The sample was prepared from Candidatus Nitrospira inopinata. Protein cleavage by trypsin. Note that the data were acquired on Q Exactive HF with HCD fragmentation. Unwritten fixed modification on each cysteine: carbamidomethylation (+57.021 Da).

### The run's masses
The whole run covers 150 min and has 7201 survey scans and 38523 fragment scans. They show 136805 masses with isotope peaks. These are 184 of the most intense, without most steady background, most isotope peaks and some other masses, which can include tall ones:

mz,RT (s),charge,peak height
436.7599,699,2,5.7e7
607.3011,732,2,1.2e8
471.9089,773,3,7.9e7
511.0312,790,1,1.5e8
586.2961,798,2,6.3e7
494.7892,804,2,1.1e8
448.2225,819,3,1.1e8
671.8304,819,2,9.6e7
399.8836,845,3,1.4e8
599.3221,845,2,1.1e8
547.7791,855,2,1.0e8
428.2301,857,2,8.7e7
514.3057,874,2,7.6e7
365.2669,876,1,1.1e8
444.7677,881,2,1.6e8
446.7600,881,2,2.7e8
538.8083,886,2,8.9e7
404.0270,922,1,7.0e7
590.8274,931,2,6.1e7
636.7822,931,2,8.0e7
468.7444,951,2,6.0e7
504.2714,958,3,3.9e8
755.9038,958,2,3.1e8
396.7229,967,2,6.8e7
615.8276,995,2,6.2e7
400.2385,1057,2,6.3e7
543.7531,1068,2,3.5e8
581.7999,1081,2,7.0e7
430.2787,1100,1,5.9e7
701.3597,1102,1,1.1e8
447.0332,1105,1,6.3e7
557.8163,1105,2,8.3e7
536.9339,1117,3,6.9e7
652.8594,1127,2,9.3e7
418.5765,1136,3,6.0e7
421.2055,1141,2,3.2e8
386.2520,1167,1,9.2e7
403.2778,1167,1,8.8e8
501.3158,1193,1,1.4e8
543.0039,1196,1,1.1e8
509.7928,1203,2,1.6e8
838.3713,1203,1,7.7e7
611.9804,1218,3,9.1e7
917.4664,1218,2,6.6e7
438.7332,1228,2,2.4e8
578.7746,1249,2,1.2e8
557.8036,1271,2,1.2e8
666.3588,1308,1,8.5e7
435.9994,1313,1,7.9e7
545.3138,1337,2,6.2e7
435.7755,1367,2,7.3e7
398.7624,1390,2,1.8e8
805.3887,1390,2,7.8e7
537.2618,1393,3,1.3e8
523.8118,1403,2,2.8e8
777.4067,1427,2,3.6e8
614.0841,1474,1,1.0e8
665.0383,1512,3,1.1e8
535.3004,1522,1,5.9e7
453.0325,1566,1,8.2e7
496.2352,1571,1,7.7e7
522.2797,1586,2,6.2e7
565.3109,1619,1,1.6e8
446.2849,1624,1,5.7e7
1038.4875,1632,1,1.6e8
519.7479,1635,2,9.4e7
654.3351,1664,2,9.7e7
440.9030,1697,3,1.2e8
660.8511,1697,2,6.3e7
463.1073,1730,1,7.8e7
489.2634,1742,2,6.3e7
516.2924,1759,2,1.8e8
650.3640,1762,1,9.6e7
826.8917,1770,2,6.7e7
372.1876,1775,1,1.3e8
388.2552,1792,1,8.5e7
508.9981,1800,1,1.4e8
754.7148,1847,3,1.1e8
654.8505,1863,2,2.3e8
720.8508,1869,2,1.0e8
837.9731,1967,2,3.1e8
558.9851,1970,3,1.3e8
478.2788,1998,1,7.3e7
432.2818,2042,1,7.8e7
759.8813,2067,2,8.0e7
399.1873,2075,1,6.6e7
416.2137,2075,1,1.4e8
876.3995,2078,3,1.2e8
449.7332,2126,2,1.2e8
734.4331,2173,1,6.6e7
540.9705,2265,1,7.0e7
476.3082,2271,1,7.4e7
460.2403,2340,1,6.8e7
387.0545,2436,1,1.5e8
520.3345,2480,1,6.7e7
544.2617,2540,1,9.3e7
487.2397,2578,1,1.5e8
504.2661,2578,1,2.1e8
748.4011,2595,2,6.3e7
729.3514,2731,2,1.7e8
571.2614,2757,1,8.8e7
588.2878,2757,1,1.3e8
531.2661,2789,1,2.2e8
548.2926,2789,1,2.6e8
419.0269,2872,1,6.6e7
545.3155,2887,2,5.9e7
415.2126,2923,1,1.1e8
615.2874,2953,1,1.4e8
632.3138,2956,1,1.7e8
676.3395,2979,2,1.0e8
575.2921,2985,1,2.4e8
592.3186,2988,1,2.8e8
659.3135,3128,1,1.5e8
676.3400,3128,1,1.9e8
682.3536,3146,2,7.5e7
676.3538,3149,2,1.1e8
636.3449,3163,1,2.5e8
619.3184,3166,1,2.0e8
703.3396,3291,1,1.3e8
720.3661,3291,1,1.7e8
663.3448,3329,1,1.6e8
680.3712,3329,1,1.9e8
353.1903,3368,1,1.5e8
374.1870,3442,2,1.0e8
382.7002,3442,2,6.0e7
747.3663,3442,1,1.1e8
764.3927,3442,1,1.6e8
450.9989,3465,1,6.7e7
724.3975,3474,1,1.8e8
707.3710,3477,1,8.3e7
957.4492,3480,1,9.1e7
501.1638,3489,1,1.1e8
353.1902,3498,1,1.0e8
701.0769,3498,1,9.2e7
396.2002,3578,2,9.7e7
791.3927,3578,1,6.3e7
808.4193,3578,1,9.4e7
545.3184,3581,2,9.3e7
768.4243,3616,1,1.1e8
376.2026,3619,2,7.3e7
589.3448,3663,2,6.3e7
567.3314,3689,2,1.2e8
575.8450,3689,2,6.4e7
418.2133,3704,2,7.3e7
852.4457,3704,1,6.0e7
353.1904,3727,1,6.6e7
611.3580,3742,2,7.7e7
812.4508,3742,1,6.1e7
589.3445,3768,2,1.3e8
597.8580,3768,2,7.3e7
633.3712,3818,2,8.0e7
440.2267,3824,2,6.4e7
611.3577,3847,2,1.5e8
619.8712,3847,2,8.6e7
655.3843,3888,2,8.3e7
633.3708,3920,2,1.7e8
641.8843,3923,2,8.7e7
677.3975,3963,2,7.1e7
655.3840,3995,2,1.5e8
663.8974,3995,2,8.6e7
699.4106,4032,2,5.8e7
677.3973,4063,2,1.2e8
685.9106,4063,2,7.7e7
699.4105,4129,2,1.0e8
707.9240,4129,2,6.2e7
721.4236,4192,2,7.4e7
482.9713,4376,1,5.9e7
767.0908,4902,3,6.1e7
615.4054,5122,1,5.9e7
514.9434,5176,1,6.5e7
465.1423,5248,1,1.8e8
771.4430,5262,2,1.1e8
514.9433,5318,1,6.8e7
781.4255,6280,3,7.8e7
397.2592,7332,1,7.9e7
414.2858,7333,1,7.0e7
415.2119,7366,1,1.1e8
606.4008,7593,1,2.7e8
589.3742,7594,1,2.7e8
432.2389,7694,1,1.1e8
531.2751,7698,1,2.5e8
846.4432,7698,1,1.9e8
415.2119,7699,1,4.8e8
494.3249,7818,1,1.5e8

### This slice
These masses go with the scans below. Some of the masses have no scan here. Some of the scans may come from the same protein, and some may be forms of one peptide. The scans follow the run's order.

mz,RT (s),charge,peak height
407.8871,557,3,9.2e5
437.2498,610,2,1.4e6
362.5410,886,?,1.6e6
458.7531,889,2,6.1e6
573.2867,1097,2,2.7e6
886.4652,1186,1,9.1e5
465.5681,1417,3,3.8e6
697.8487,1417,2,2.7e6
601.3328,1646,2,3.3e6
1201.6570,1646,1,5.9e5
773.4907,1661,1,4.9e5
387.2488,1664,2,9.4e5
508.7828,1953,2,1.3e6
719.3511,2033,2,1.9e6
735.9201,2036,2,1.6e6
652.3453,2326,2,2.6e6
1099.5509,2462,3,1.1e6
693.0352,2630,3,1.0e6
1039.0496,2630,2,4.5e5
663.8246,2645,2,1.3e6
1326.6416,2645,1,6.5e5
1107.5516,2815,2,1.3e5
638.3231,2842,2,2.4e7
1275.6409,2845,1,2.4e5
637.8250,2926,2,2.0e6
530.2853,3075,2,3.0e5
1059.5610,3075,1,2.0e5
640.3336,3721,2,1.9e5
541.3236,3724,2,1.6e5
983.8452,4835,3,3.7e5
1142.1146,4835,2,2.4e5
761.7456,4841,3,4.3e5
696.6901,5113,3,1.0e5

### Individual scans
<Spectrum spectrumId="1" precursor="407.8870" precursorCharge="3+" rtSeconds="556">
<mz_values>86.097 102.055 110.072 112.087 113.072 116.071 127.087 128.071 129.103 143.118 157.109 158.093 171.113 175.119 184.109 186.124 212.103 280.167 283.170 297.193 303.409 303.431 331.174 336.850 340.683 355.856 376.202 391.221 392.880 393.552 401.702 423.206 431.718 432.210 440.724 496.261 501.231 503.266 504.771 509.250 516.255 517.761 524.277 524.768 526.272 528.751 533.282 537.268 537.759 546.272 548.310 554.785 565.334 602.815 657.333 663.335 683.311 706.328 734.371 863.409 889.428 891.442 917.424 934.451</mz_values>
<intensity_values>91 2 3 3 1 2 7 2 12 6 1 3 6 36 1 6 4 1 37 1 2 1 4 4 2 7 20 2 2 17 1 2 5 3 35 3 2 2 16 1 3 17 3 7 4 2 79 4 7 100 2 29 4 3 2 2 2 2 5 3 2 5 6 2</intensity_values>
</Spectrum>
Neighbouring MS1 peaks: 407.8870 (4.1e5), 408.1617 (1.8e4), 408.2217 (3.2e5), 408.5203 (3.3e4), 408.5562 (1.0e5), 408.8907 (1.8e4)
Best hit: LGK(carb)EADRPHR, weak; (carb)-LGKEADRPHR, very weak
Source protein: Energy-dependent translational throttle protein EttA (yjjK, A0A0S4KMY0, Candidatus Nitrospira)
Fragment matches (first sequence): 86.097 = Imm-L/I, 102.055 = Imm-E, 110.072 = Imm-H, 112.087 = Imm-R-NH3, 143.118 = a2, 157.109 = y1-H2O, 158.093 = y1-NH3, 171.113 = b2, 175.119 = y1, 283.170 = y4++, 340.683 = y5++, 376.202 = y6++, 391.221 = y3-H2O, 431.718 = y7-H2O++, 432.210 = y7-NH3++, 440.724 = y7++, 517.761 = y8-NH3++, 526.272 = y8++, 546.272 = y9-NH3++, 548.310 = y4-NH3, 554.785 = y9++, 565.334 = y4, 663.335 = y5-NH3, 734.371 = y6-NH3, 863.409 = y7-NH3

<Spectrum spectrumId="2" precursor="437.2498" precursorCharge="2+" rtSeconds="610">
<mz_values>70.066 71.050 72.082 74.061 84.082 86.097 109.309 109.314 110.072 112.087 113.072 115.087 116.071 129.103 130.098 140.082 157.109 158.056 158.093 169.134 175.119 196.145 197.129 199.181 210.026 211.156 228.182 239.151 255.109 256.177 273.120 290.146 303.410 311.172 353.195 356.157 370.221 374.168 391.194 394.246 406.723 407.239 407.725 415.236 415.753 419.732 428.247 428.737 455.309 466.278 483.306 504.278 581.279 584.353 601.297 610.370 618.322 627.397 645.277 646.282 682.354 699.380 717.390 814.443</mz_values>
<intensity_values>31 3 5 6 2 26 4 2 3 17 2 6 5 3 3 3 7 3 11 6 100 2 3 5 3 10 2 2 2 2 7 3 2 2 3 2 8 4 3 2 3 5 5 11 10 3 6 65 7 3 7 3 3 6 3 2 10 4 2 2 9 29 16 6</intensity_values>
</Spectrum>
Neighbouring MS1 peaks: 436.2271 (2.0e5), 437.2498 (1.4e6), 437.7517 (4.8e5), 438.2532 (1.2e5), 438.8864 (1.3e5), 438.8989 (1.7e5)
Best hit: RVNITDR, very strong
Source protein: Thiazole synthase (thiG, A0A0S4KUZ4, Candidatus Nitrospira)
Fragment matches: 72.082 = Imm-V, 74.061 = Imm-T, 86.097 = Imm-L/I, 112.087 = Imm-R-NH3, 157.109 = y1-H2O, 158.093 = y1-NH3, 175.119 = y1, 228.182 = a2, 239.151 = b2-NH3, 256.177 = b2, 273.120 = y2-NH3, 290.146 = y2, 353.195 = b3-NH3, 370.221 = b3, 374.168 = y3-NH3, 391.194 = y3, 428.247 = prec-H2O++, 428.737 = prec-NH3++, 455.309 = a4, 466.278 = b4-NH3, 483.306 = b4, 504.278 = y4, 584.353 = b5, 601.297 = y5-NH3, 618.322 = y5, 682.354 = b6-NH3, 699.380 = b6, 717.390 = y6

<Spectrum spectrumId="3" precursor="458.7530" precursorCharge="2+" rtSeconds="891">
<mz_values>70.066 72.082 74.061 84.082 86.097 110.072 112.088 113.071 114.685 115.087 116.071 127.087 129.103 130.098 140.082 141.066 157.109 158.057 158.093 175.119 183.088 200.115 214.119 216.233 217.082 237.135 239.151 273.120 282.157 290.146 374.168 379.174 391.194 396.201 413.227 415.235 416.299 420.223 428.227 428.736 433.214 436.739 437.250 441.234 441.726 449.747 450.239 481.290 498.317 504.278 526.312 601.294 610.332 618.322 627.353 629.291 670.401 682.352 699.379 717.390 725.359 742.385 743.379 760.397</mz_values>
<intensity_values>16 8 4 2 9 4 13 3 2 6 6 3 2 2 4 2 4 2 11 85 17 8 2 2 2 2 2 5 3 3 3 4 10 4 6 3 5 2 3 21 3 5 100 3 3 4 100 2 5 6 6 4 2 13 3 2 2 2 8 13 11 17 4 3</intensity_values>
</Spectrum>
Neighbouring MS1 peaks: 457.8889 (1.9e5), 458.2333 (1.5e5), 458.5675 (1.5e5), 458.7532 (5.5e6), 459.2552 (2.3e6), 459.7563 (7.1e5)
Relative to scan 2, the neutral mass is about 43.01 Da heavier. The peaks in common include that scan's y1, y2, y3, y4, y5 and y6. Shifted by that mass: scan 2's b3 to 413.227, b4 to 526.312, b5 to 627.353, b6 to 742.385.
Best hit: (carb)-RVNITDR, strong
Source protein: Thiazole synthase (thiG, A0A0S4KUZ4, Candidatus Nitrospira)
Fragment matches: 72.082 = Imm-V, 74.061 = Imm-T, 86.097 = Imm-L/I, 112.088 = Imm-R-NH3, 157.109 = y1-H2O, 158.093 = y1-NH3, 175.119 = y1, 200.115 = b1, 214.119 = internal-VN, 217.082 = internal-TD, 273.120 = y2-NH3, 282.157 = b2-NH3, 290.146 = y2, 374.168 = y3-NH3, 391.194 = y3, 396.201 = b3-NH3, 413.227 = b3, 449.747 = prec-H2O++, 450.239 = prec-NH3++, 498.317 = a4, 504.278 = y4, 526.312 = b4, 601.294 = y5-NH3, 610.332 = b5-NH3, 618.322 = y5, 627.353 = b5, 699.379 = y6-H2O, 717.390 = y6, 725.359 = b6-NH3, 742.385 = b6

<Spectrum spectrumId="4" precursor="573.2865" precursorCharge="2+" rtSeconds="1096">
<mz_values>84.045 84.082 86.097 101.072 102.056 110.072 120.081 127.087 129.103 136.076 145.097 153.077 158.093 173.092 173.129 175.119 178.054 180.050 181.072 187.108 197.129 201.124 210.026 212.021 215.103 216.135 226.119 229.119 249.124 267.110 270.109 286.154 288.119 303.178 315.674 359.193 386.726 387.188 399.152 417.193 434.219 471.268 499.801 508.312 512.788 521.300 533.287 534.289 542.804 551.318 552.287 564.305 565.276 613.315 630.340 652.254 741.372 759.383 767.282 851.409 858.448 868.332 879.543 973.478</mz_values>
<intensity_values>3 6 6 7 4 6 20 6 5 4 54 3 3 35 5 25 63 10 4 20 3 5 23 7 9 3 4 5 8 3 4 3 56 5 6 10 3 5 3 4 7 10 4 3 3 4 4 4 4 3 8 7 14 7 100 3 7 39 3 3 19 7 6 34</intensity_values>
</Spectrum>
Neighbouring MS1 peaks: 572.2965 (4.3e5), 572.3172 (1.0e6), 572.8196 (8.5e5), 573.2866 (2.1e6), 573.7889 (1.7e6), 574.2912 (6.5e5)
Best hit: TADVEPVMQR, very strong
Source protein: Tetratricopeptide repeat protein (NITINOP_0410, A0A0S4KQE5, Candidatus Nitrospira)
Fragment matches: 84.045 = Imm-E-H2O, 101.072 = Imm-Q, 102.056 = Imm-E, 145.097 = a2, 158.093 = y1-NH3, 173.092 = b2, 175.119 = y1, 187.108 = internal-DV-CO, 197.129 = internal-PV, 201.124 = internal-VE-CO, 215.103 = internal-DV, 229.119 = internal-VE, 270.109 = b3-H2O, 286.154 = y2-NH3, 288.119 = b3, 303.178 = y2, 315.674 = y5++, 359.193 = a4, 387.188 = b4, 417.193 = y3-NH3, 434.219 = y3, 533.287 = y4, 613.315 = y5-NH3, 630.340 = y5, 741.372 = y6-H2O, 759.383 = y6, 858.448 = y7, 973.478 = y8

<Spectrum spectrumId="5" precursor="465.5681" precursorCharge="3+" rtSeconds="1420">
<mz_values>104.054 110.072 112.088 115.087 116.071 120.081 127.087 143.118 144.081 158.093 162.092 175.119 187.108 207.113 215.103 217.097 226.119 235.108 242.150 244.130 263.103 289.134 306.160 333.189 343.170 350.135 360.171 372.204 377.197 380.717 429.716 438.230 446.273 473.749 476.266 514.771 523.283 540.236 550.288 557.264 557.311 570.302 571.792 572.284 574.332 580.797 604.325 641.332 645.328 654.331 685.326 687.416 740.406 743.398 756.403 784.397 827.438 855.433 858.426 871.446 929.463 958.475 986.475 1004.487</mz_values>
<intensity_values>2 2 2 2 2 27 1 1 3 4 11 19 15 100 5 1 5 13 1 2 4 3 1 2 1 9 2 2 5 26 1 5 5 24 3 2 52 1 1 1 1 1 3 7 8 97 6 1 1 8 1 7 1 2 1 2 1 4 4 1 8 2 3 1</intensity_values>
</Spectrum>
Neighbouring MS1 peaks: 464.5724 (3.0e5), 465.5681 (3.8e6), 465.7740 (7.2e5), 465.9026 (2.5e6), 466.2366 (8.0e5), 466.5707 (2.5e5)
Best hit: SFDVADRQVAMR, very strong
Source protein: Lipoprotein (NITINOP_3323, A0A0S4KV72, Candidatus Nitrospira)
Fragment matches: 104.054 = Imm-M, 112.088 = Imm-R-NH3, 120.081 = Imm-F, 158.093 = y1-NH3, 175.119 = y1, 187.108 = internal-DV-CO, 207.113 = a2, 215.103 = internal-DV, 217.097 = b2-H2O, 235.108 = b2, 263.103 = internal-FD, 289.134 = y2-NH3, 306.160 = y2, 350.135 = b3, 360.171 = y3-NH3, 372.204 = y6-NH3++, 377.197 = y3, 380.717 = y6++, 429.716 = y7-NH3++, 438.230 = y7++, 473.749 = y8++, 476.266 = y4, 514.771 = y9-NH3++, 523.283 = y9++, 571.792 = y10-H2O++, 572.284 = y10-NH3++, 580.797 = y10++, 604.325 = y5, 645.328 = y11-H2O++, 654.331 = y11++, 743.398 = y6-NH3, 858.426 = y7-NH3, 929.463 = y8-NH3

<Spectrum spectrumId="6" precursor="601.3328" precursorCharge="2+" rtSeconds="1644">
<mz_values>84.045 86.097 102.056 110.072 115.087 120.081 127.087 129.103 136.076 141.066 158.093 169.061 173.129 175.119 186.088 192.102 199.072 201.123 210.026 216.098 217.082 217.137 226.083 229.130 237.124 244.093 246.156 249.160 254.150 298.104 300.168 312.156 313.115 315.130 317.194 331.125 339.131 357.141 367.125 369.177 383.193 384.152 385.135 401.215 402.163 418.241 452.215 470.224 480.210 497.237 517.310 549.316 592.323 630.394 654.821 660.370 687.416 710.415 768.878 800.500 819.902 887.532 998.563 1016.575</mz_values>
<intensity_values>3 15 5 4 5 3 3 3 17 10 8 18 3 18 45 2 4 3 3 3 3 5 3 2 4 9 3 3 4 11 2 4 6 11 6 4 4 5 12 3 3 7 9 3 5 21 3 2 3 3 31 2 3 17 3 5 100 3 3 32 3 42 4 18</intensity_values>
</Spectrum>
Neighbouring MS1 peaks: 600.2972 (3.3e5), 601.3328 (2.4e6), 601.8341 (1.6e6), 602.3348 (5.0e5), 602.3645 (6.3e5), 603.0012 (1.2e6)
Best hit: ANESLGLVTAAR, very strong
Source protein: Lipoprotein (NITINOP_3323, A0A0S4KV72, Candidatus Nitrospira)
Fragment matches: 84.045 = Imm-E-H2O, 86.097 = Imm-L/I, 102.056 = Imm-E, 158.093 = a2, 169.061 = b2-NH3, 173.129 = internal-SL-CO, 175.119 = y1, 186.088 = b2, 199.072 = internal-ES-H2O, 201.123 = internal-SL, 216.098 = internal-NE-CO, 217.082 = internal-ES, 226.083 = internal-NE-H2O, 229.130 = y2-NH3, 244.093 = internal-NE, 246.156 = y2, 298.104 = b3-NH3, 300.168 = y3-NH3, 313.115 = internal-NES-H2O, 315.130 = b3, 317.194 = y3, 331.125 = internal-NES, 384.152 = b4-H2O, 385.135 = b4-NH3, 401.215 = y4-NH3, 402.163 = b4, 418.241 = y4, 497.237 = b5-H2O, 517.310 = y5, 592.323 = prec-H2O++, 630.394 = y6, 687.416 = y7, 800.500 = y8, 887.532 = y9, 998.563 = y10-H2O, 1016.575 = y10

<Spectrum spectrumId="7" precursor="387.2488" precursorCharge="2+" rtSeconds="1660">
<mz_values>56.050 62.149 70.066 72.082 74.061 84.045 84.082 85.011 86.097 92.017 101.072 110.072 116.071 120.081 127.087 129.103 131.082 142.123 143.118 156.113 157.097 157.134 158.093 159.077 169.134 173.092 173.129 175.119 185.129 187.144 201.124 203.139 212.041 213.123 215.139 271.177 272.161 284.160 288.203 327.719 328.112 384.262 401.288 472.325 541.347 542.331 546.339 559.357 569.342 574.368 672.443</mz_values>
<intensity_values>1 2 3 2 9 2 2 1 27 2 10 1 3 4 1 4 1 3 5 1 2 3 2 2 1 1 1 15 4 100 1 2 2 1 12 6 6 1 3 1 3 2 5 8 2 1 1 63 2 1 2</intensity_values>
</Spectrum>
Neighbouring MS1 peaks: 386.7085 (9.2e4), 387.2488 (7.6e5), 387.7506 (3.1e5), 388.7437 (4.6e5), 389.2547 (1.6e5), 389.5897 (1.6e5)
Best hit: TLSALLR, very strong
Source protein: Tetratricopeptide repeat protein (NITINOP_0410, A0A0S4KQE5, Candidatus Nitrospira)
Fragment matches: 74.061 = a1, 86.097 = Imm-L/I, 131.082 = internal-SA-CO, 157.134 = internal-AL-CO, 158.093 = y1-NH3, 159.077 = internal-SA, 173.129 = internal-LS-CO, 175.119 = y1, 185.129 = internal-AL, 187.144 = a2, 201.124 = internal-LS, 215.139 = b2, 271.177 = y2-NH3, 272.161 = internal-LSA, 284.160 = b3-H2O, 288.203 = y2, 327.719 = y6-H2O++, 384.262 = y3-NH3, 401.288 = y3, 472.325 = y4, 541.347 = y5-H2O, 542.331 = y5-NH3, 559.357 = y5, 672.443 = y6

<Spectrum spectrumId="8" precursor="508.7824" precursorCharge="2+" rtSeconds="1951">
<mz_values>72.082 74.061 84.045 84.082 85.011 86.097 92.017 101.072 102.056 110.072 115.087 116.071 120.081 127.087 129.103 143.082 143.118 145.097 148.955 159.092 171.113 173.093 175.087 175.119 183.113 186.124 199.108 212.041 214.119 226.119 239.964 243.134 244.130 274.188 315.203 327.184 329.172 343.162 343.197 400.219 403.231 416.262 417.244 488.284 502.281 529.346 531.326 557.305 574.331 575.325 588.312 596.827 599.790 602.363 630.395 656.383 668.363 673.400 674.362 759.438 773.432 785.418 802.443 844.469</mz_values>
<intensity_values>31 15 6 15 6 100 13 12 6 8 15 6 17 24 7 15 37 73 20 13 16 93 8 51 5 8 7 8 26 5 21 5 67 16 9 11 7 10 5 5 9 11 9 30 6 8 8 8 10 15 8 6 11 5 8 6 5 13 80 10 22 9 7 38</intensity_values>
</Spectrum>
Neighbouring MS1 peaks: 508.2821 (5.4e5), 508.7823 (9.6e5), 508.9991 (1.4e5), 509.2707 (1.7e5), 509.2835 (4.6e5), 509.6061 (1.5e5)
Best hit: TAAVWALER, very strong
Source protein: HEAT repeat domain-containing protein (NITINOP_0142, A0A0S4KPL4, Candidatus Nitrospira)
Fragment matches: 72.082 = Imm-V, 74.061 = a1, 84.045 = Imm-E-H2O, 86.097 = Imm-L/I, 102.056 = Imm-E, 115.087 = internal-AA-CO, 143.082 = internal-AA, 143.118 = internal-AV-CO, 145.097 = a2, 159.092 = Imm-W, 171.113 = internal-AV, 173.093 = b2, 175.119 = y1, 226.119 = b3-H2O, 243.134 = internal-LE, 244.130 = b3, 315.203 = a4, 329.172 = y5-NH3++, 343.197 = b4, 400.219 = y3-NH3, 417.244 = y3, 488.284 = y4, 674.362 = y5, 773.432 = y6, 844.469 = y7

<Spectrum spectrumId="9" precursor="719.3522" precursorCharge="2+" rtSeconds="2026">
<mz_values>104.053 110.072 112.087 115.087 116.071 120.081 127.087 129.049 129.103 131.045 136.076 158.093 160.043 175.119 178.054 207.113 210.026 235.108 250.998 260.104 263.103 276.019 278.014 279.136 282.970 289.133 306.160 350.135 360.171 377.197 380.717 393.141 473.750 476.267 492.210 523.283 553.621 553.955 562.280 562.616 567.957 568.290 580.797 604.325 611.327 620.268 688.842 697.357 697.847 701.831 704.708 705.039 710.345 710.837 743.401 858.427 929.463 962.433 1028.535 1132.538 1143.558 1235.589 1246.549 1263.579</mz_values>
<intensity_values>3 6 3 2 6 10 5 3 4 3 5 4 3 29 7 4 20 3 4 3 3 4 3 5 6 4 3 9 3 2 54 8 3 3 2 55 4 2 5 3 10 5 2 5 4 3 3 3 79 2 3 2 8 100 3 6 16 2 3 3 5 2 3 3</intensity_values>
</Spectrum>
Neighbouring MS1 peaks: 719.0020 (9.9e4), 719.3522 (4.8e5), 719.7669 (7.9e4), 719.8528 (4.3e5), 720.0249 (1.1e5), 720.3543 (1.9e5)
Against scan 5, this peptide measures about 43.01 Da heavier. Shared peaks include scan 5's y2, y3, y4, y5, y6++, y8++, y9++ and y10++. Shifted by that mass: scan 5's b3 to 393.141.
Best hit: (carb)-SFDVADRQVAMR, strong
Source protein: Lipoprotein (NITINOP_3323, A0A0S4KV72, Candidatus Nitrospira)
Fragment matches: 104.053 = Imm-M, 112.087 = Imm-R-NH3, 120.081 = Imm-F, 131.045 = b1, 158.093 = y1-NH3, 175.119 = y1, 235.108 = internal-FD-CO, 260.104 = b2-H2O, 263.103 = internal-FD, 289.133 = y2-NH3, 306.160 = y2, 360.171 = y3-NH3, 377.197 = y3, 380.717 = y6++, 393.141 = b3, 473.750 = y8++, 476.267 = y4, 492.210 = b4, 523.283 = y9++, 580.797 = y10++, 604.325 = y5, 710.345 = prec-H2O++, 710.837 = prec-NH3++, 743.401 = y6-NH3, 858.427 = y7-NH3, 929.463 = y8-NH3, 962.433 = b8, 1028.535 = y9-NH3, 1132.538 = b10, 1143.558 = y10-NH3, 1235.589 = a11, 1246.549 = b11-NH3, 1263.579 = b11

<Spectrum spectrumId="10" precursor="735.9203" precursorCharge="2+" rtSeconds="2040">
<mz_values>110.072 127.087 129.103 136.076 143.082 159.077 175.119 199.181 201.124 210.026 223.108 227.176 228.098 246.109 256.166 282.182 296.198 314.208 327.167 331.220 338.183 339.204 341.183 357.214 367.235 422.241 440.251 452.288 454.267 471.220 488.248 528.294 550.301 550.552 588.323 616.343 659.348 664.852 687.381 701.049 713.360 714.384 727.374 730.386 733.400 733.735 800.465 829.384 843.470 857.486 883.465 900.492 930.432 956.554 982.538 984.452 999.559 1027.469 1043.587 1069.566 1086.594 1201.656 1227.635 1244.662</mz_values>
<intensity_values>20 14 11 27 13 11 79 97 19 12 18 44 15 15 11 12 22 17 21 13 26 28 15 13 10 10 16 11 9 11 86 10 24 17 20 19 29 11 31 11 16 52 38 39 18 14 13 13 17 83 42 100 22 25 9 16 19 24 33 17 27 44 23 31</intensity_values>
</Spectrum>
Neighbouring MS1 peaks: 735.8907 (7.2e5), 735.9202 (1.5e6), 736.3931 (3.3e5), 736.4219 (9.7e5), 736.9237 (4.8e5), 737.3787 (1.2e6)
Best hit: LISASVGLAK(carb)PTDR, strong
Source protein: Pyruvoyl-dependent arginine decarboxylase AaxB (pdaD, A0A0S4KQA6, Candidatus Nitrospira)
Fragment matches: 159.077 = internal-SA, 175.119 = y1, 199.181 = a2, 201.124 = internal-IS, 227.176 = b2, 228.098 = internal-SAS-H2O, 246.109 = internal-SAS, 296.198 = b3-H2O, 314.208 = b3, 357.214 = internal-SVGL, 367.235 = b4-H2O, 422.241 = y7++, 454.267 = b5-H2O, 471.220 = y4-NH3, 488.248 = y4, 659.348 = y5, 713.360 = y6-NH3, 730.386 = y6, 843.470 = y7, 883.465 = y8-NH3, 900.492 = y8, 982.538 = y9-NH3, 999.559 = y9, 1069.566 = y10-NH3, 1086.594 = y10, 1227.635 = y12-NH3, 1244.662 = y12

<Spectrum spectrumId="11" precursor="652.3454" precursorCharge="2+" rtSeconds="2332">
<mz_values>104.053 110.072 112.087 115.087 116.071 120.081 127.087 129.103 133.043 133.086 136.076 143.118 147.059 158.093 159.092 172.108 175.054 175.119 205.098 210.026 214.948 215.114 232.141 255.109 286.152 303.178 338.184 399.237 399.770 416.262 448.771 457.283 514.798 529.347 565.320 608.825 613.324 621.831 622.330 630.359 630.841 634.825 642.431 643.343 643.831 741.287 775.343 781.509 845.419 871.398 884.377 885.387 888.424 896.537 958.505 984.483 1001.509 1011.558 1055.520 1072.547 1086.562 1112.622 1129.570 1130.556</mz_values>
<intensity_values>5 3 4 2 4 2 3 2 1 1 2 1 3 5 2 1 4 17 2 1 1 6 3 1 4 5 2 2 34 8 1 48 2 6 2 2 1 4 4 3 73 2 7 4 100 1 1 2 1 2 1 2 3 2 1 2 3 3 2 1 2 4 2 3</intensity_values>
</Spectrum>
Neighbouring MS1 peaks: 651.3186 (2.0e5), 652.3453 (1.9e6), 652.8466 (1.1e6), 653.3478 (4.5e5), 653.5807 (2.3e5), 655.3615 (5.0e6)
Best hit: (carb)-MTDDRLIIAGR, strong
Source protein: Thiazole synthase (thiG, A0A0S4KUZ4, Candidatus Nitrospira)
Fragment matches: 104.053 = Imm-M, 112.087 = Imm-R-NH3, 147.059 = a1, 158.093 = y1-NH3, 175.054 = b1, 175.119 = y1, 215.114 = y2-NH3, 232.141 = y2, 286.152 = y3-NH3, 303.178 = y3, 399.237 = y4-NH3, 399.770 = y7++, 416.262 = y4, 448.771 = y8-NH3++, 457.283 = y8++, 514.798 = y9++, 529.347 = y5, 565.320 = y10++, 642.431 = y6, 643.343 = prec-H2O++, 643.831 = prec-NH3++, 775.343 = b6, 781.509 = y7-NH3, 871.398 = b7-NH3, 888.424 = b7, 896.537 = y8-NH3, 984.483 = b8-NH3, 1001.509 = b8, 1011.558 = y9-NH3, 1055.520 = b9-NH3, 1072.547 = b9, 1129.570 = b10

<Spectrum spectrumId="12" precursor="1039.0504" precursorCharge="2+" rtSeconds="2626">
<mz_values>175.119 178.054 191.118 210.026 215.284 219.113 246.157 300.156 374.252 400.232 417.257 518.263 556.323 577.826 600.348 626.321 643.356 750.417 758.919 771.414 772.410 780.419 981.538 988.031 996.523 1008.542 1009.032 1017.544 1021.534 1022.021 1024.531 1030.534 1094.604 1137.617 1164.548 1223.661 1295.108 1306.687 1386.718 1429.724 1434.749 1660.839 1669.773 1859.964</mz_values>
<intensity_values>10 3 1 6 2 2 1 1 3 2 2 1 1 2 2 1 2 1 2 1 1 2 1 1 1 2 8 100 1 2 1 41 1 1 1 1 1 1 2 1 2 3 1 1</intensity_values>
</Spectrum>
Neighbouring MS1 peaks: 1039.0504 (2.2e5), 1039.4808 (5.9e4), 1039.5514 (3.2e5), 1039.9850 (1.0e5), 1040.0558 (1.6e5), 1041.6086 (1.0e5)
Best hit: FALGELYELNRQPEK(carb)AR, strong
Source protein: Tetratricopeptide repeat protein (NITINOP_0410, A0A0S4KQE5, Candidatus Nitrospira)
Fragment matches: 175.119 = y1, 191.118 = a2, 219.113 = b2, 246.157 = y2, 300.156 = internal-LGE, 400.232 = y3-NH3, 417.257 = y3, 518.263 = b5, 577.826 = y9++, 643.356 = y5, 771.414 = y6, 780.419 = y12++, 1024.531 = y8-NH3, 1030.534 = prec-NH3++, 1137.617 = y9-NH3, 1306.687 = b11, 1429.724 = y11-NH3, 1434.749 = b12, 1660.839 = b14

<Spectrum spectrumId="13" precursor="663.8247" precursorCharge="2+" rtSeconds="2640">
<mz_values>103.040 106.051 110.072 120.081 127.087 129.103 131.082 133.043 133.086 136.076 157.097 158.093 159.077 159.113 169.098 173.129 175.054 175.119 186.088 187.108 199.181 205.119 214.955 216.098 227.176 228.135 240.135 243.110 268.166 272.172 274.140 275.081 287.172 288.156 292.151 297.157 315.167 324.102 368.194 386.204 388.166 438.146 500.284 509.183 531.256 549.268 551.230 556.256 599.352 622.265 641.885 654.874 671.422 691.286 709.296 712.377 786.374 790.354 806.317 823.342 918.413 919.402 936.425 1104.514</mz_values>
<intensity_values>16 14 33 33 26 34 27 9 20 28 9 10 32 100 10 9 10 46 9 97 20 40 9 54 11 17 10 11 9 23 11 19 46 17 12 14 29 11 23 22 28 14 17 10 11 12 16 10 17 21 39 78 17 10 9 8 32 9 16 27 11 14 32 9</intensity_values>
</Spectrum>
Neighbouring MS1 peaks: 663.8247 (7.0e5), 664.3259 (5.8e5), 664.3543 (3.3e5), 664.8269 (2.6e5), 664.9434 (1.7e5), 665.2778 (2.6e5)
Best hit: SAGVAYCNLVSVS, very strong
Source protein: Pyruvoyl-dependent arginine decarboxylase AaxB (pdaD, A0A0S4KQA6, Candidatus Nitrospira)
Fragment matches: 106.051 = y1, 131.082 = a2, 133.043 = Imm-C(cam), 136.076 = Imm-Y, 159.077 = b2, 187.108 = y2-H2O, 205.119 = y2, 216.098 = b3, 228.135 = internal-AGV, 274.140 = y3-H2O, 287.172 = a4, 292.151 = y3, 297.157 = b4-H2O, 315.167 = b4, 368.194 = b5-H2O, 386.204 = b5, 388.166 = internal-CNL, 438.146 = internal-YCN, 509.183 = internal-AYCN, 531.256 = b6-H2O, 549.268 = b6, 551.230 = internal-YCNL, 691.286 = b7-H2O, 709.296 = b7, 806.317 = b8-NH3, 823.342 = b8, 918.413 = b9-H2O, 919.402 = b9-NH3, 936.425 = b9, 1104.514 = b11-H2O

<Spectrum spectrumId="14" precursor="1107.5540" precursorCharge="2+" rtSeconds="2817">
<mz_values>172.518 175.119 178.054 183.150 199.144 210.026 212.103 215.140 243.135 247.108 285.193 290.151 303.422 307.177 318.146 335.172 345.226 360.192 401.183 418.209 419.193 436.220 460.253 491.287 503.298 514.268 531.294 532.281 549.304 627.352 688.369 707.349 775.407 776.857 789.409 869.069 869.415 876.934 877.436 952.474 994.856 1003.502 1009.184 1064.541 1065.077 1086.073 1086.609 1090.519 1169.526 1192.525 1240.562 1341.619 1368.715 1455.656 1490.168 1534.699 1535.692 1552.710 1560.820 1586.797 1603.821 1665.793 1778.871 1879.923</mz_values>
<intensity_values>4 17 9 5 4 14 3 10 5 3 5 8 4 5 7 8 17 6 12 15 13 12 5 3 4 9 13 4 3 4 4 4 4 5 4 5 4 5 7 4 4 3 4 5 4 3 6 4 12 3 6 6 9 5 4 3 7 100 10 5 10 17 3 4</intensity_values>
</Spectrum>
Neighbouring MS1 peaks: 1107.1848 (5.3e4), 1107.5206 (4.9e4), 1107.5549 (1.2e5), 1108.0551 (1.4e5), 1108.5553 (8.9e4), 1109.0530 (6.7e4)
Best hit: K(carb)YTILPNTAGCYTVEDAVR, moderate; (carb)-KYTILPNTAGCYTVEDAVR, very weak
Source protein: Thiazole synthase (thiG, A0A0S4KUZ4, Candidatus Nitrospira)
Fragment matches (first sequence): 175.119 = y1, 212.103 = internal-PN, 215.140 = internal-TI, 307.177 = a2, 318.146 = b2-NH3, 335.172 = b2, 345.226 = y3, 418.209 = b3-H2O, 419.193 = b3-NH3, 436.220 = b3, 460.253 = y4, 491.287 = internal-YTIL, 531.294 = b4-H2O, 532.281 = b4-NH3, 549.304 = b4, 688.369 = y6, 776.857 = y14++, 789.409 = y7, 869.415 = b15-NH3++, 952.474 = y8, 1169.526 = y10, 1240.562 = y11, 1341.619 = y12, 1455.656 = y13, 1534.699 = y14-H2O, 1535.692 = y14-NH3, 1552.710 = y14, 1665.793 = y15, 1778.871 = y16, 1879.923 = y17

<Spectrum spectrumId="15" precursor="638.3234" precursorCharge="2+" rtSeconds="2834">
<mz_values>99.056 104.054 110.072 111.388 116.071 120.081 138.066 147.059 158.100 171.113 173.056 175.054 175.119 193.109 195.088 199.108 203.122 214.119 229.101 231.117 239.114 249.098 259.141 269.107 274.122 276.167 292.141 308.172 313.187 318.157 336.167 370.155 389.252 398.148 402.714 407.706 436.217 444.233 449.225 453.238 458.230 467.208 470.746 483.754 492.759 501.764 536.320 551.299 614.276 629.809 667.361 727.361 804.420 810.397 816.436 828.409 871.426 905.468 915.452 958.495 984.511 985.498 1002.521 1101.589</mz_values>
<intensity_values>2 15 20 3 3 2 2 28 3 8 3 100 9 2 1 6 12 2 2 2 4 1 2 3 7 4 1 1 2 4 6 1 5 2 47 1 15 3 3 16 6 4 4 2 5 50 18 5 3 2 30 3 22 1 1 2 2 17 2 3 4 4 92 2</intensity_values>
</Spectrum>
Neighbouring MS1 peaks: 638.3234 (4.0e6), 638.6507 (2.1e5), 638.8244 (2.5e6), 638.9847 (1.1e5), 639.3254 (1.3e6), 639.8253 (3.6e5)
Best hit: (carb)-MVPTHMFLTR, strong
Source protein: Pyruvoyl-dependent arginine decarboxylase AaxB (pdaD, A0A0S4KQA6, Candidatus Nitrospira)
Fragment matches: 104.054 = Imm-M, 110.072 = Imm-H, 120.081 = Imm-F, 147.059 = a1, 171.113 = internal-PT-CO, 175.054 = b1, 175.119 = y1, 199.108 = internal-PT, 239.114 = internal-TH, 259.141 = y2-NH3, 269.107 = internal-HM, 274.122 = b2, 276.167 = y2, 318.157 = internal-PTH-H2O, 336.167 = internal-PTH, 370.155 = internal-THM, 389.252 = y3, 402.714 = y6++, 444.233 = y7-H2O++, 453.238 = y7++, 467.208 = internal-PTHM, 492.759 = y8-H2O++, 501.764 = y8++, 536.320 = y4, 551.299 = y9++, 614.276 = internal-PTHMF, 629.809 = prec-NH3++, 667.361 = y5, 727.361 = internal-PTHMFL, 804.420 = y6, 905.468 = y7, 984.511 = y8-H2O, 985.498 = y8-NH3, 1002.521 = y8, 1101.589 = y9

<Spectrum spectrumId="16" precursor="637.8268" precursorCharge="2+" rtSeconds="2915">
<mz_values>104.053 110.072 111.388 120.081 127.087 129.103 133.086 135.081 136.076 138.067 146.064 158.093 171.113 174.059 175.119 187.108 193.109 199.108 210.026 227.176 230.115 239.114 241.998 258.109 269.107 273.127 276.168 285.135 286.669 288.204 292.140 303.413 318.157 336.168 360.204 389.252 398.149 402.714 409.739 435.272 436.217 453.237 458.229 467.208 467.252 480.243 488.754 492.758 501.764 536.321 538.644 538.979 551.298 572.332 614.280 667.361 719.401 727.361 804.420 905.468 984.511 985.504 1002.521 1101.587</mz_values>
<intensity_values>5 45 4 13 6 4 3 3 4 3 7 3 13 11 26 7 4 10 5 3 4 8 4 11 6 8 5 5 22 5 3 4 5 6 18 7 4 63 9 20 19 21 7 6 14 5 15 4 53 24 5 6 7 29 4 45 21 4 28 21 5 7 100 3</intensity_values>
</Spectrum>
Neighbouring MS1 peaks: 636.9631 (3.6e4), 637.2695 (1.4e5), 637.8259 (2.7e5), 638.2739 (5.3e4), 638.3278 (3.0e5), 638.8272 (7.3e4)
Relative to scan 15, the neutral mass is about 0.99 Da lighter. Recurring here: that scan's y6, y6++, y7, y7++, y8, y8++, y9 and y9++. Shifted by that mass: that scan's b1 to 174.059, b2 to 273.127.
Best hit: (ac)-MVPTHMFLTR, very strong
Source protein: Pyruvoyl-dependent arginine decarboxylase AaxB (pdaD, A0A0S4KQA6, Candidatus Nitrospira)
Fragment matches: 104.053 = Imm-M, 110.072 = Imm-H, 120.081 = Imm-F, 146.064 = a1, 158.093 = y1-NH3, 171.113 = internal-PT-CO, 174.059 = b1, 175.119 = y1, 199.108 = internal-PT, 239.114 = internal-TH, 269.107 = internal-HM, 273.127 = b2, 276.168 = y2, 318.157 = internal-PTH-H2O, 336.168 = internal-PTH, 389.252 = y3, 402.714 = y6++, 453.237 = y7++, 467.208 = internal-PTHM, 492.758 = y8-H2O++, 501.764 = y8++, 536.321 = y4, 551.298 = y9++, 614.280 = internal-PTHMF, 667.361 = y5, 727.361 = internal-PTHMFL, 804.420 = y6, 905.468 = y7, 984.511 = y8-H2O, 985.504 = y8-NH3, 1002.521 = y8, 1101.587 = y9

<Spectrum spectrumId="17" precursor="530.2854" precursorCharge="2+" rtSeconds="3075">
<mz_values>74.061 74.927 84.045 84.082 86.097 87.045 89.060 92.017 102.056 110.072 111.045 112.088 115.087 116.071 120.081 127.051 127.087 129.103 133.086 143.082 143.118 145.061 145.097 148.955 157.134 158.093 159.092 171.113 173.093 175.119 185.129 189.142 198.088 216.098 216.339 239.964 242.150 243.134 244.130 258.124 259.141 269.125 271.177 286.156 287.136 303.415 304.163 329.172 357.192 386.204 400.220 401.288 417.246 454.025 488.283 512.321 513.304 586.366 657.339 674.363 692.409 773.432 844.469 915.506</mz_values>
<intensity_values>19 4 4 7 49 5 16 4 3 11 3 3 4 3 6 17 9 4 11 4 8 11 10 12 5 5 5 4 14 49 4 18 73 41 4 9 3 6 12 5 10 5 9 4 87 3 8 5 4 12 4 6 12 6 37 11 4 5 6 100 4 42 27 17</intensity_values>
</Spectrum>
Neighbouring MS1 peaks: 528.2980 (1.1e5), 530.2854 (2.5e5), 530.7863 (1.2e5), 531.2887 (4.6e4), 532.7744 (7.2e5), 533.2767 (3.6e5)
Against scan 8, this peptide measures about 43.01 Da heavier. The peaks in common include that scan's y1, y3, y4, y5, y6 and y7. Moved by the same mass: that scan's b2 to 216.098, b3 to 287.136, b4 to 386.204.
Best hit: (carb)-TAAVWALER, strong
Source protein: HEAT repeat domain-containing protein (NITINOP_0142, A0A0S4KPL4, Candidatus Nitrospira)
Fragment matches: 74.061 = Imm-T, 84.045 = Imm-E-H2O, 86.097 = Imm-L/I, 102.056 = Imm-E, 112.088 = Imm-R-NH3, 115.087 = internal-AA-CO, 143.082 = internal-AA, 143.118 = internal-AV-CO, 145.061 = b1, 157.134 = internal-AL-CO, 158.093 = y1-NH3, 159.092 = Imm-W, 171.113 = internal-AV, 175.119 = y1, 185.129 = internal-AL, 198.088 = b2-H2O, 216.098 = b2, 242.150 = internal-AAV, 243.134 = internal-LE, 258.124 = internal-WA, 259.141 = a3, 269.125 = b3-H2O, 286.156 = internal-VW, 287.136 = b3, 304.163 = y2, 329.172 = y5-NH3++, 357.192 = internal-AVW, 386.204 = b4, 400.220 = y3-NH3, 417.246 = y3, 488.283 = y4, 657.339 = y5-NH3, 674.363 = y5, 773.432 = y6, 844.469 = y7, 915.506 = y8

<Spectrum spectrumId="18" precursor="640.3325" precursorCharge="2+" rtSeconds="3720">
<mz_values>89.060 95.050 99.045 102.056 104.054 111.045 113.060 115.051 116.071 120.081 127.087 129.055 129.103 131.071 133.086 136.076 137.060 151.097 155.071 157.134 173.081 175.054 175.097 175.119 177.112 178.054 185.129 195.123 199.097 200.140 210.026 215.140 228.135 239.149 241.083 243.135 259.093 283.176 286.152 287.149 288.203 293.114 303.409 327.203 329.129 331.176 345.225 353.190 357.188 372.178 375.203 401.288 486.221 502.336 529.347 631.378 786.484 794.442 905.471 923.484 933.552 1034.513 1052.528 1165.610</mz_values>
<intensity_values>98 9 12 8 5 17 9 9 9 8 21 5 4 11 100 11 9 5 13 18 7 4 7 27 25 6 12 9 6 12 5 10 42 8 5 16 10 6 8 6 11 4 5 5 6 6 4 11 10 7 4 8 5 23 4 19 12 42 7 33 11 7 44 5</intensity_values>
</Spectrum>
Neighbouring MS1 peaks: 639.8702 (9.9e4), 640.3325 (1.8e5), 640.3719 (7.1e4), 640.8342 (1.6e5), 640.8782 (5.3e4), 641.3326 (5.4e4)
Best hit: (carb)-AIEEYETILR, moderate
Source protein: Tetratricopeptide repeat protein (NITINOP_0410, A0A0S4KQE5, Candidatus Nitrospira), if the peptide is right
Fragment matches: 102.056 = Imm-E, 115.051 = b1, 136.076 = Imm-Y, 175.119 = y1, 200.140 = a2, 228.135 = b2, 288.203 = y2, 372.178 = internal-IEE, 401.288 = y3, 486.221 = b4, 502.336 = y4, 631.378 = y5, 794.442 = y6, 905.471 = y7-H2O, 923.484 = y7, 1034.513 = y8-H2O, 1052.528 = y8, 1165.610 = y9

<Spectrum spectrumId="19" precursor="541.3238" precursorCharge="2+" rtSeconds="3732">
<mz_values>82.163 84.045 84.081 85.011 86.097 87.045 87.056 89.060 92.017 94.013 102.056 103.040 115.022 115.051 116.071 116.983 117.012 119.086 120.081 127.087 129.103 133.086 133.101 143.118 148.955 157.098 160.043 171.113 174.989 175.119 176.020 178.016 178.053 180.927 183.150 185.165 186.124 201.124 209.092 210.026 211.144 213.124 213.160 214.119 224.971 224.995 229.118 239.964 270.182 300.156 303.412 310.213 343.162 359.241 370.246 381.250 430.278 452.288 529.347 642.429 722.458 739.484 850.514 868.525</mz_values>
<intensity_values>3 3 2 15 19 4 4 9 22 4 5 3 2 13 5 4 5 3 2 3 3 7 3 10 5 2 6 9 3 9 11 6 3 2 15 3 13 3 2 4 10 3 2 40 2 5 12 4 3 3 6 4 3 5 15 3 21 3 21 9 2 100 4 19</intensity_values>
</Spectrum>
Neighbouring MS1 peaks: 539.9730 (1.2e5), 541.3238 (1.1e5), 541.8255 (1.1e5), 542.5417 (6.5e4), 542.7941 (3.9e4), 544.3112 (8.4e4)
Best hit: (carb)-AVEPLVAALR, moderate
Source protein: HEAT repeat domain-containing protein (NITINOP_0142, A0A0S4KPL4, Candidatus Nitrospira), if the peptide is right
Fragment matches: 84.045 = Imm-E-H2O, 86.097 = Imm-L/I, 87.056 = a1, 102.056 = Imm-E, 115.051 = b1, 143.118 = internal-VA-CO, 171.113 = internal-VA, 175.119 = y1, 183.150 = internal-PL-CO, 185.165 = internal-LV-CO, 186.124 = a2, 201.124 = internal-VE-CO, 211.144 = internal-PL, 213.160 = internal-LV, 214.119 = b2, 229.118 = internal-VE, 310.213 = internal-PLV, 343.162 = b3, 359.241 = y3, 370.246 = y7++, 381.250 = internal-PLVA, 430.278 = y4, 452.288 = internal-PLVAA, 529.347 = y5, 642.429 = y6, 722.458 = y7-NH3, 739.484 = y7, 850.514 = y8-H2O, 868.525 = y8

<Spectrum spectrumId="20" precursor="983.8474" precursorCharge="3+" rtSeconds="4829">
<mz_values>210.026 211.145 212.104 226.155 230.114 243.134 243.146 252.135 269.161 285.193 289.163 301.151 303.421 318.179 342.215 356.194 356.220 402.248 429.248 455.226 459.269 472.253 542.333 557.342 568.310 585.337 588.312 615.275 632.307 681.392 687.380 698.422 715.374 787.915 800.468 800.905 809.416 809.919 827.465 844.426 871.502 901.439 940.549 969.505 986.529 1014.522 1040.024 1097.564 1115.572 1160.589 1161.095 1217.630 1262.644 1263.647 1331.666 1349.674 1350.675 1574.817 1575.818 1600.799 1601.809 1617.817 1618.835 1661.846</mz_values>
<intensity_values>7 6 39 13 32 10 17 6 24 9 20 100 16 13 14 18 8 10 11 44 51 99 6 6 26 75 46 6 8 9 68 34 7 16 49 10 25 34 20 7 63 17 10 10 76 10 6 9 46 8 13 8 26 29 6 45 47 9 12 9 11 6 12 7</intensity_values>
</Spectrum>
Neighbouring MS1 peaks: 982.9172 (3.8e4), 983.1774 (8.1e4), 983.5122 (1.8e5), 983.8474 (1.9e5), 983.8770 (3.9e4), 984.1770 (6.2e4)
Best hit: MSVAKIIEISSESPKSFEDAIVEGINR, very strong
Source protein: Dodecin (NITINOP_0918, A0A0S4KPG8, Candidatus Nitrospira)
Fragment matches: 289.163 = y2, 356.220 = internal-IIE, 402.248 = y3, 459.269 = y4, 588.312 = y5, 687.380 = y6, 787.915 = y14++, 800.468 = y7, 871.502 = y8, 969.505 = y9-NH3, 986.529 = y9, 1040.024 = b19++, 1097.564 = y10-H2O, 1115.572 = y10, 1160.589 = y21++, 1161.095 = y21++ 13C, 1262.644 = y11, 1263.647 = y11 13C, 1331.666 = y12-H2O, 1349.674 = y12, 1350.675 = y12 13C, 1574.817 = y14, 1575.818 = y14 13C, 1661.846 = y15

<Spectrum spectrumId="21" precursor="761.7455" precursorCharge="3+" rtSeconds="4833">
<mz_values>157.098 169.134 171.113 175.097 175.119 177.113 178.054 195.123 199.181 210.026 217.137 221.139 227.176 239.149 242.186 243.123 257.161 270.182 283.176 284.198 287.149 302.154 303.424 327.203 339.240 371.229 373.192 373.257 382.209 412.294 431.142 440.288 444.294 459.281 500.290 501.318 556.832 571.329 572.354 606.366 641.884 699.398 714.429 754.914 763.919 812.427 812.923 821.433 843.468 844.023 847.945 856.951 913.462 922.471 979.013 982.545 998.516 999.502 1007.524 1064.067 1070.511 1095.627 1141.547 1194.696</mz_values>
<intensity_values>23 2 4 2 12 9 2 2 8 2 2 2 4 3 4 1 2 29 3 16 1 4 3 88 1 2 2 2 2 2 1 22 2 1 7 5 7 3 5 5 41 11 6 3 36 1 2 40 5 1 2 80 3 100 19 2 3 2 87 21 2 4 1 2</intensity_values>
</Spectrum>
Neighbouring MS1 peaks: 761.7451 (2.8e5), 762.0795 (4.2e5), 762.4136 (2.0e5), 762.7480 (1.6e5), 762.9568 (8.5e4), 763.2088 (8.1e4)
Best hit: (carb)-LIGLMADEDAVIREAAAGAVVR, strong
Source protein: HEAT repeat domain-containing protein (NITINOP_0142, A0A0S4KPL4, Candidatus Nitrospira)
Fragment matches: 157.098 = b1, 171.113 = internal-IG, 175.119 = y1, 242.186 = a2, 257.161 = y2-NH3, 270.182 = b2, 284.198 = internal-IGL, 302.154 = internal-GLM, 327.203 = b3, 373.192 = internal-GLMA, 373.257 = y3, 412.294 = a4, 431.142 = internal-ADED, 440.288 = b4, 444.294 = y4, 500.290 = y10++, 501.318 = y5, 556.832 = y11++, 571.329 = b5, 572.354 = y6, 606.366 = y12++, 641.884 = y13++, 699.398 = y14++, 714.429 = y8, 754.914 = y15-H2O++, 763.919 = y15++, 812.427 = y16-H2O++, 812.923 = y16-NH3++, 821.433 = y16++, 843.468 = y9, 847.945 = y17-H2O++, 856.951 = y17++, 913.462 = y18-H2O++, 922.471 = y18++, 979.013 = y19++, 982.545 = y10-NH3, 998.516 = y20-H2O++, 1007.524 = y20++, 1064.067 = y21++, 1095.627 = y11-NH3, 1194.696 = y12-NH3

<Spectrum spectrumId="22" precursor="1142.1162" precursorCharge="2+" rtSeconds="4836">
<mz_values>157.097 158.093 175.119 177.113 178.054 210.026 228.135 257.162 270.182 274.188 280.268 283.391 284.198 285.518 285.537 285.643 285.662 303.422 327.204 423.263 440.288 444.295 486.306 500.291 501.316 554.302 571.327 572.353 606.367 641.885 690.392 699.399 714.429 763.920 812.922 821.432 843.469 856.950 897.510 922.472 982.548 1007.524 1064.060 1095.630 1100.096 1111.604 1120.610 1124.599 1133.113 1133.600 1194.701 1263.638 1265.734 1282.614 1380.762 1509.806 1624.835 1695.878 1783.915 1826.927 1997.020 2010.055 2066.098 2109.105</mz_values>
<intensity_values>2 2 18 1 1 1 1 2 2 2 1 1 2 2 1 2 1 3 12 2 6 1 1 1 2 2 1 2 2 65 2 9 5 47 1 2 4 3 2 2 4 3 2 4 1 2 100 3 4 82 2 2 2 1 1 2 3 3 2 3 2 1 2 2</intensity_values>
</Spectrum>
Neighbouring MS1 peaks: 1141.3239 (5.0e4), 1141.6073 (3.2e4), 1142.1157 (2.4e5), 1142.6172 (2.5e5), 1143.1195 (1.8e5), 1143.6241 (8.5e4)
Same neutral mass as scan 21, in a different charge state and at about the same time. The peaks in common include that scan's y13++, y14++, y15++, y16++, y17++, y18++, y20++ and y21++.
Best hit: (carb)-LIGLMADEDAVIREAAAGAVVR, strong
Source protein: HEAT repeat domain-containing protein (NITINOP_0142, A0A0S4KPL4, Candidatus Nitrospira)
Fragment matches: 157.097 = b1, 158.093 = y1-NH3, 175.119 = y1, 228.135 = internal-GAV, 257.162 = y2-NH3, 270.182 = b2, 274.188 = y2, 284.198 = internal-IGL, 327.204 = b3, 440.288 = b4, 444.295 = y4, 501.316 = y5, 571.327 = b5, 572.353 = y6, 606.367 = y12++, 641.885 = y13++, 690.392 = y14-H2O++, 699.399 = y14++, 714.429 = y8, 763.920 = y15++, 812.922 = y16-NH3++, 821.432 = y16++, 843.469 = y9, 856.950 = y17++, 922.472 = y18++, 982.548 = y10-NH3, 1007.524 = y20++, 1064.060 = y21++, 1095.630 = y11-NH3, 1133.113 = prec-H2O++, 1133.600 = prec-NH3++, 1194.701 = y12-NH3, 1265.734 = y13-NH3, 1380.762 = y14-NH3, 1509.806 = y15-NH3, 1624.835 = y16-NH3, 1695.878 = y17-NH3, 1826.927 = y18-NH3, 1997.020 = y20-NH3, 2010.055 = b20, 2109.105 = b21

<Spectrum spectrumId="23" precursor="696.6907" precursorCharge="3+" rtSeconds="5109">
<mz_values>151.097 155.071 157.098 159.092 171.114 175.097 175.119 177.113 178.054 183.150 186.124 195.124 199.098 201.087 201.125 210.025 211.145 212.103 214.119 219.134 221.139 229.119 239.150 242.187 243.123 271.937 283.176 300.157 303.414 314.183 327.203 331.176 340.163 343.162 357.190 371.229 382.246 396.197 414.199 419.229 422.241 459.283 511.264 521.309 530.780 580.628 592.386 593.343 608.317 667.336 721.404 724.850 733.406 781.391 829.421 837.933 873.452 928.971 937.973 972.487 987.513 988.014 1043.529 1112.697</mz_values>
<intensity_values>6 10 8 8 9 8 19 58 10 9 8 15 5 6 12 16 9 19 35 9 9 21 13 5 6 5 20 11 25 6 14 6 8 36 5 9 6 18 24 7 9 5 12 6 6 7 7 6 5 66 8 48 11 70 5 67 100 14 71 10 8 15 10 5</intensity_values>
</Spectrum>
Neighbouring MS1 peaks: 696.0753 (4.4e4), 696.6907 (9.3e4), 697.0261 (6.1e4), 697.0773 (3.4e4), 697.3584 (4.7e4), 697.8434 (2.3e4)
Best hit: (carb)-AVEALIDCLAGANWMVRR, moderate
Source protein: HEAT repeat domain-containing protein (NITINOP_0142, A0A0S4KPL4, Candidatus Nitrospira), if the peptide is right
Fragment matches: 159.092 = Imm-W, 175.119 = y1, 186.124 = a2, 201.087 = internal-EA, 201.125 = internal-VE-CO, 214.119 = b2, 229.119 = internal-VE, 300.157 = internal-VEA, 343.162 = b3, 414.199 = b4, 530.780 = y9++, 667.336 = y11++, 724.850 = y12++, 781.391 = y13++, 829.421 = y14-NH3++, 837.933 = y14++, 873.452 = y15++, 928.971 = y16-H2O++, 937.973 = y16++, 972.487 = y8-NH3, 987.513 = y17++, 988.014 = y17++ 13C, 1043.529 = y9-NH3

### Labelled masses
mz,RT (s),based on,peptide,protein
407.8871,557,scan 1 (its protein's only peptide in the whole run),LGK(carb)EADRPHR (site uncertain),yjjK (rests on one peptide)
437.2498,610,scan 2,RVNITDR,thiG
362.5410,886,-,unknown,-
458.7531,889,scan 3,(carb)-RVNITDR,thiG
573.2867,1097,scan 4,TADVEPVMQR,Tetratricopeptide repeat protein (A0A0S4KQE5)
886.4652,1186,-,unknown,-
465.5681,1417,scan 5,SFDVADRQVAMR,Lipoprotein (A0A0S4KV72)
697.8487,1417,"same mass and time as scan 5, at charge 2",SFDVADRQVAMR,Lipoprotein (A0A0S4KV72)
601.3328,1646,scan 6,ANESLGLVTAAR,Lipoprotein (A0A0S4KV72)
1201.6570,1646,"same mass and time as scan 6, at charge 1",ANESLGLVTAAR,Lipoprotein (A0A0S4KV72)
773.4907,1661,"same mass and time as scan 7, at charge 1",TLSALLR,Tetratricopeptide repeat protein (A0A0S4KQE5)
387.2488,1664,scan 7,TLSALLR,Tetratricopeptide repeat protein (A0A0S4KQE5)
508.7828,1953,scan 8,TAAVWALER,HEAT repeat domain-containing protein (A0A0S4KPL4)
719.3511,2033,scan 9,(carb)-SFDVADRQVAMR,Lipoprotein (A0A0S4KV72)
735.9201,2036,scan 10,LISASVGLAK(carb)PTDR,pdaD
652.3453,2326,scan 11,(carb)-MTDDRLIIAGR,thiG
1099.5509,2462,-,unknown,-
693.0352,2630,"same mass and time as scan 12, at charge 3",FALGELYELNRQPEK(carb)AR,Tetratricopeptide repeat protein (A0A0S4KQE5)
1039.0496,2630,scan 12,FALGELYELNRQPEK(carb)AR,Tetratricopeptide repeat protein (A0A0S4KQE5)
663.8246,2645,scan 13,SAGVAYCNLVSVS,pdaD
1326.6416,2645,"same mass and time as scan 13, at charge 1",SAGVAYCNLVSVS,pdaD
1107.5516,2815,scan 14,K(carb)YTILPNTAGCYTVEDAVR (site uncertain),thiG
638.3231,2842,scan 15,(carb)-MVPTHMFLTR,pdaD
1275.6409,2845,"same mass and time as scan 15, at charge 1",(carb)-MVPTHMFLTR,pdaD
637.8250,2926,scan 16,(ac)-MVPTHMFLTR,pdaD
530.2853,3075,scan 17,(carb)-TAAVWALER,HEAT repeat domain-containing protein (A0A0S4KPL4)
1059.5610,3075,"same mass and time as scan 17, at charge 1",(carb)-TAAVWALER,HEAT repeat domain-containing protein (A0A0S4KPL4)
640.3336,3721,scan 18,(carb)-AIEEYETILR (uncertain),"Tetratricopeptide repeat protein (A0A0S4KQE5), if the peptide is right"
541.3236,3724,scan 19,(carb)-AVEPLVAALR (uncertain),"HEAT repeat domain-containing protein (A0A0S4KPL4), if the peptide is right"
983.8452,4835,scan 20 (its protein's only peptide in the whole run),MSVAKIIEISSESPKSFEDAIVEGINR,Dodecin (A0A0S4KPG8) (rests on one peptide)
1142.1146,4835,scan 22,(carb)-LIGLMADEDAVIREAAAGAVVR,HEAT repeat domain-containing protein (A0A0S4KPL4)
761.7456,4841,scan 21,(carb)-LIGLMADEDAVIREAAAGAVVR,HEAT repeat domain-containing protein (A0A0S4KPL4)
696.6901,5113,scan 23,(carb)-AVEALIDCLAGANWMVRR (uncertain),"HEAT repeat domain-containing protein (A0A0S4KPL4), if the peptide is right"

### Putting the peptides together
- Scans 2, 3, 11 and 14: 3 peptides of Thiazole synthase (thiG, A0A0S4KUZ4, Candidatus Nitrospira). These scans cover residues 1-11, 48-54 and 67-85 of its 257 residues.
- Scans 4, 7 and 12: 3 peptides of Tetratricopeptide repeat protein (NITINOP_0410, A0A0S4KQE5, Candidatus Nitrospira). These scans cover residues 180-189, 304-320 and 475-481 of its 796 residues. Scan 18 may belong here too.
- Scans 5, 6 and 9: 2 peptides of Lipoprotein (NITINOP_3323, A0A0S4KV72, Candidatus Nitrospira). These scans cover residues 51-62 and 78-89 of its 148 residues.
- Scans 8, 17, 21 and 22: 2 peptides of HEAT repeat domain-containing protein (NITINOP_0142, A0A0S4KPL4, Candidatus Nitrospira). These scans cover residues 43-64 and 117-125 of its 262 residues. Scans 19 and 23 may belong here too.
- Scans 10, 13, 15 and 16: 3 peptides of Pyruvoyl-dependent arginine decarboxylase AaxB (pdaD, A0A0S4KQA6, Candidatus Nitrospira). These scans cover residues 1-10, 28-40 and 80-93 of its 189 residues.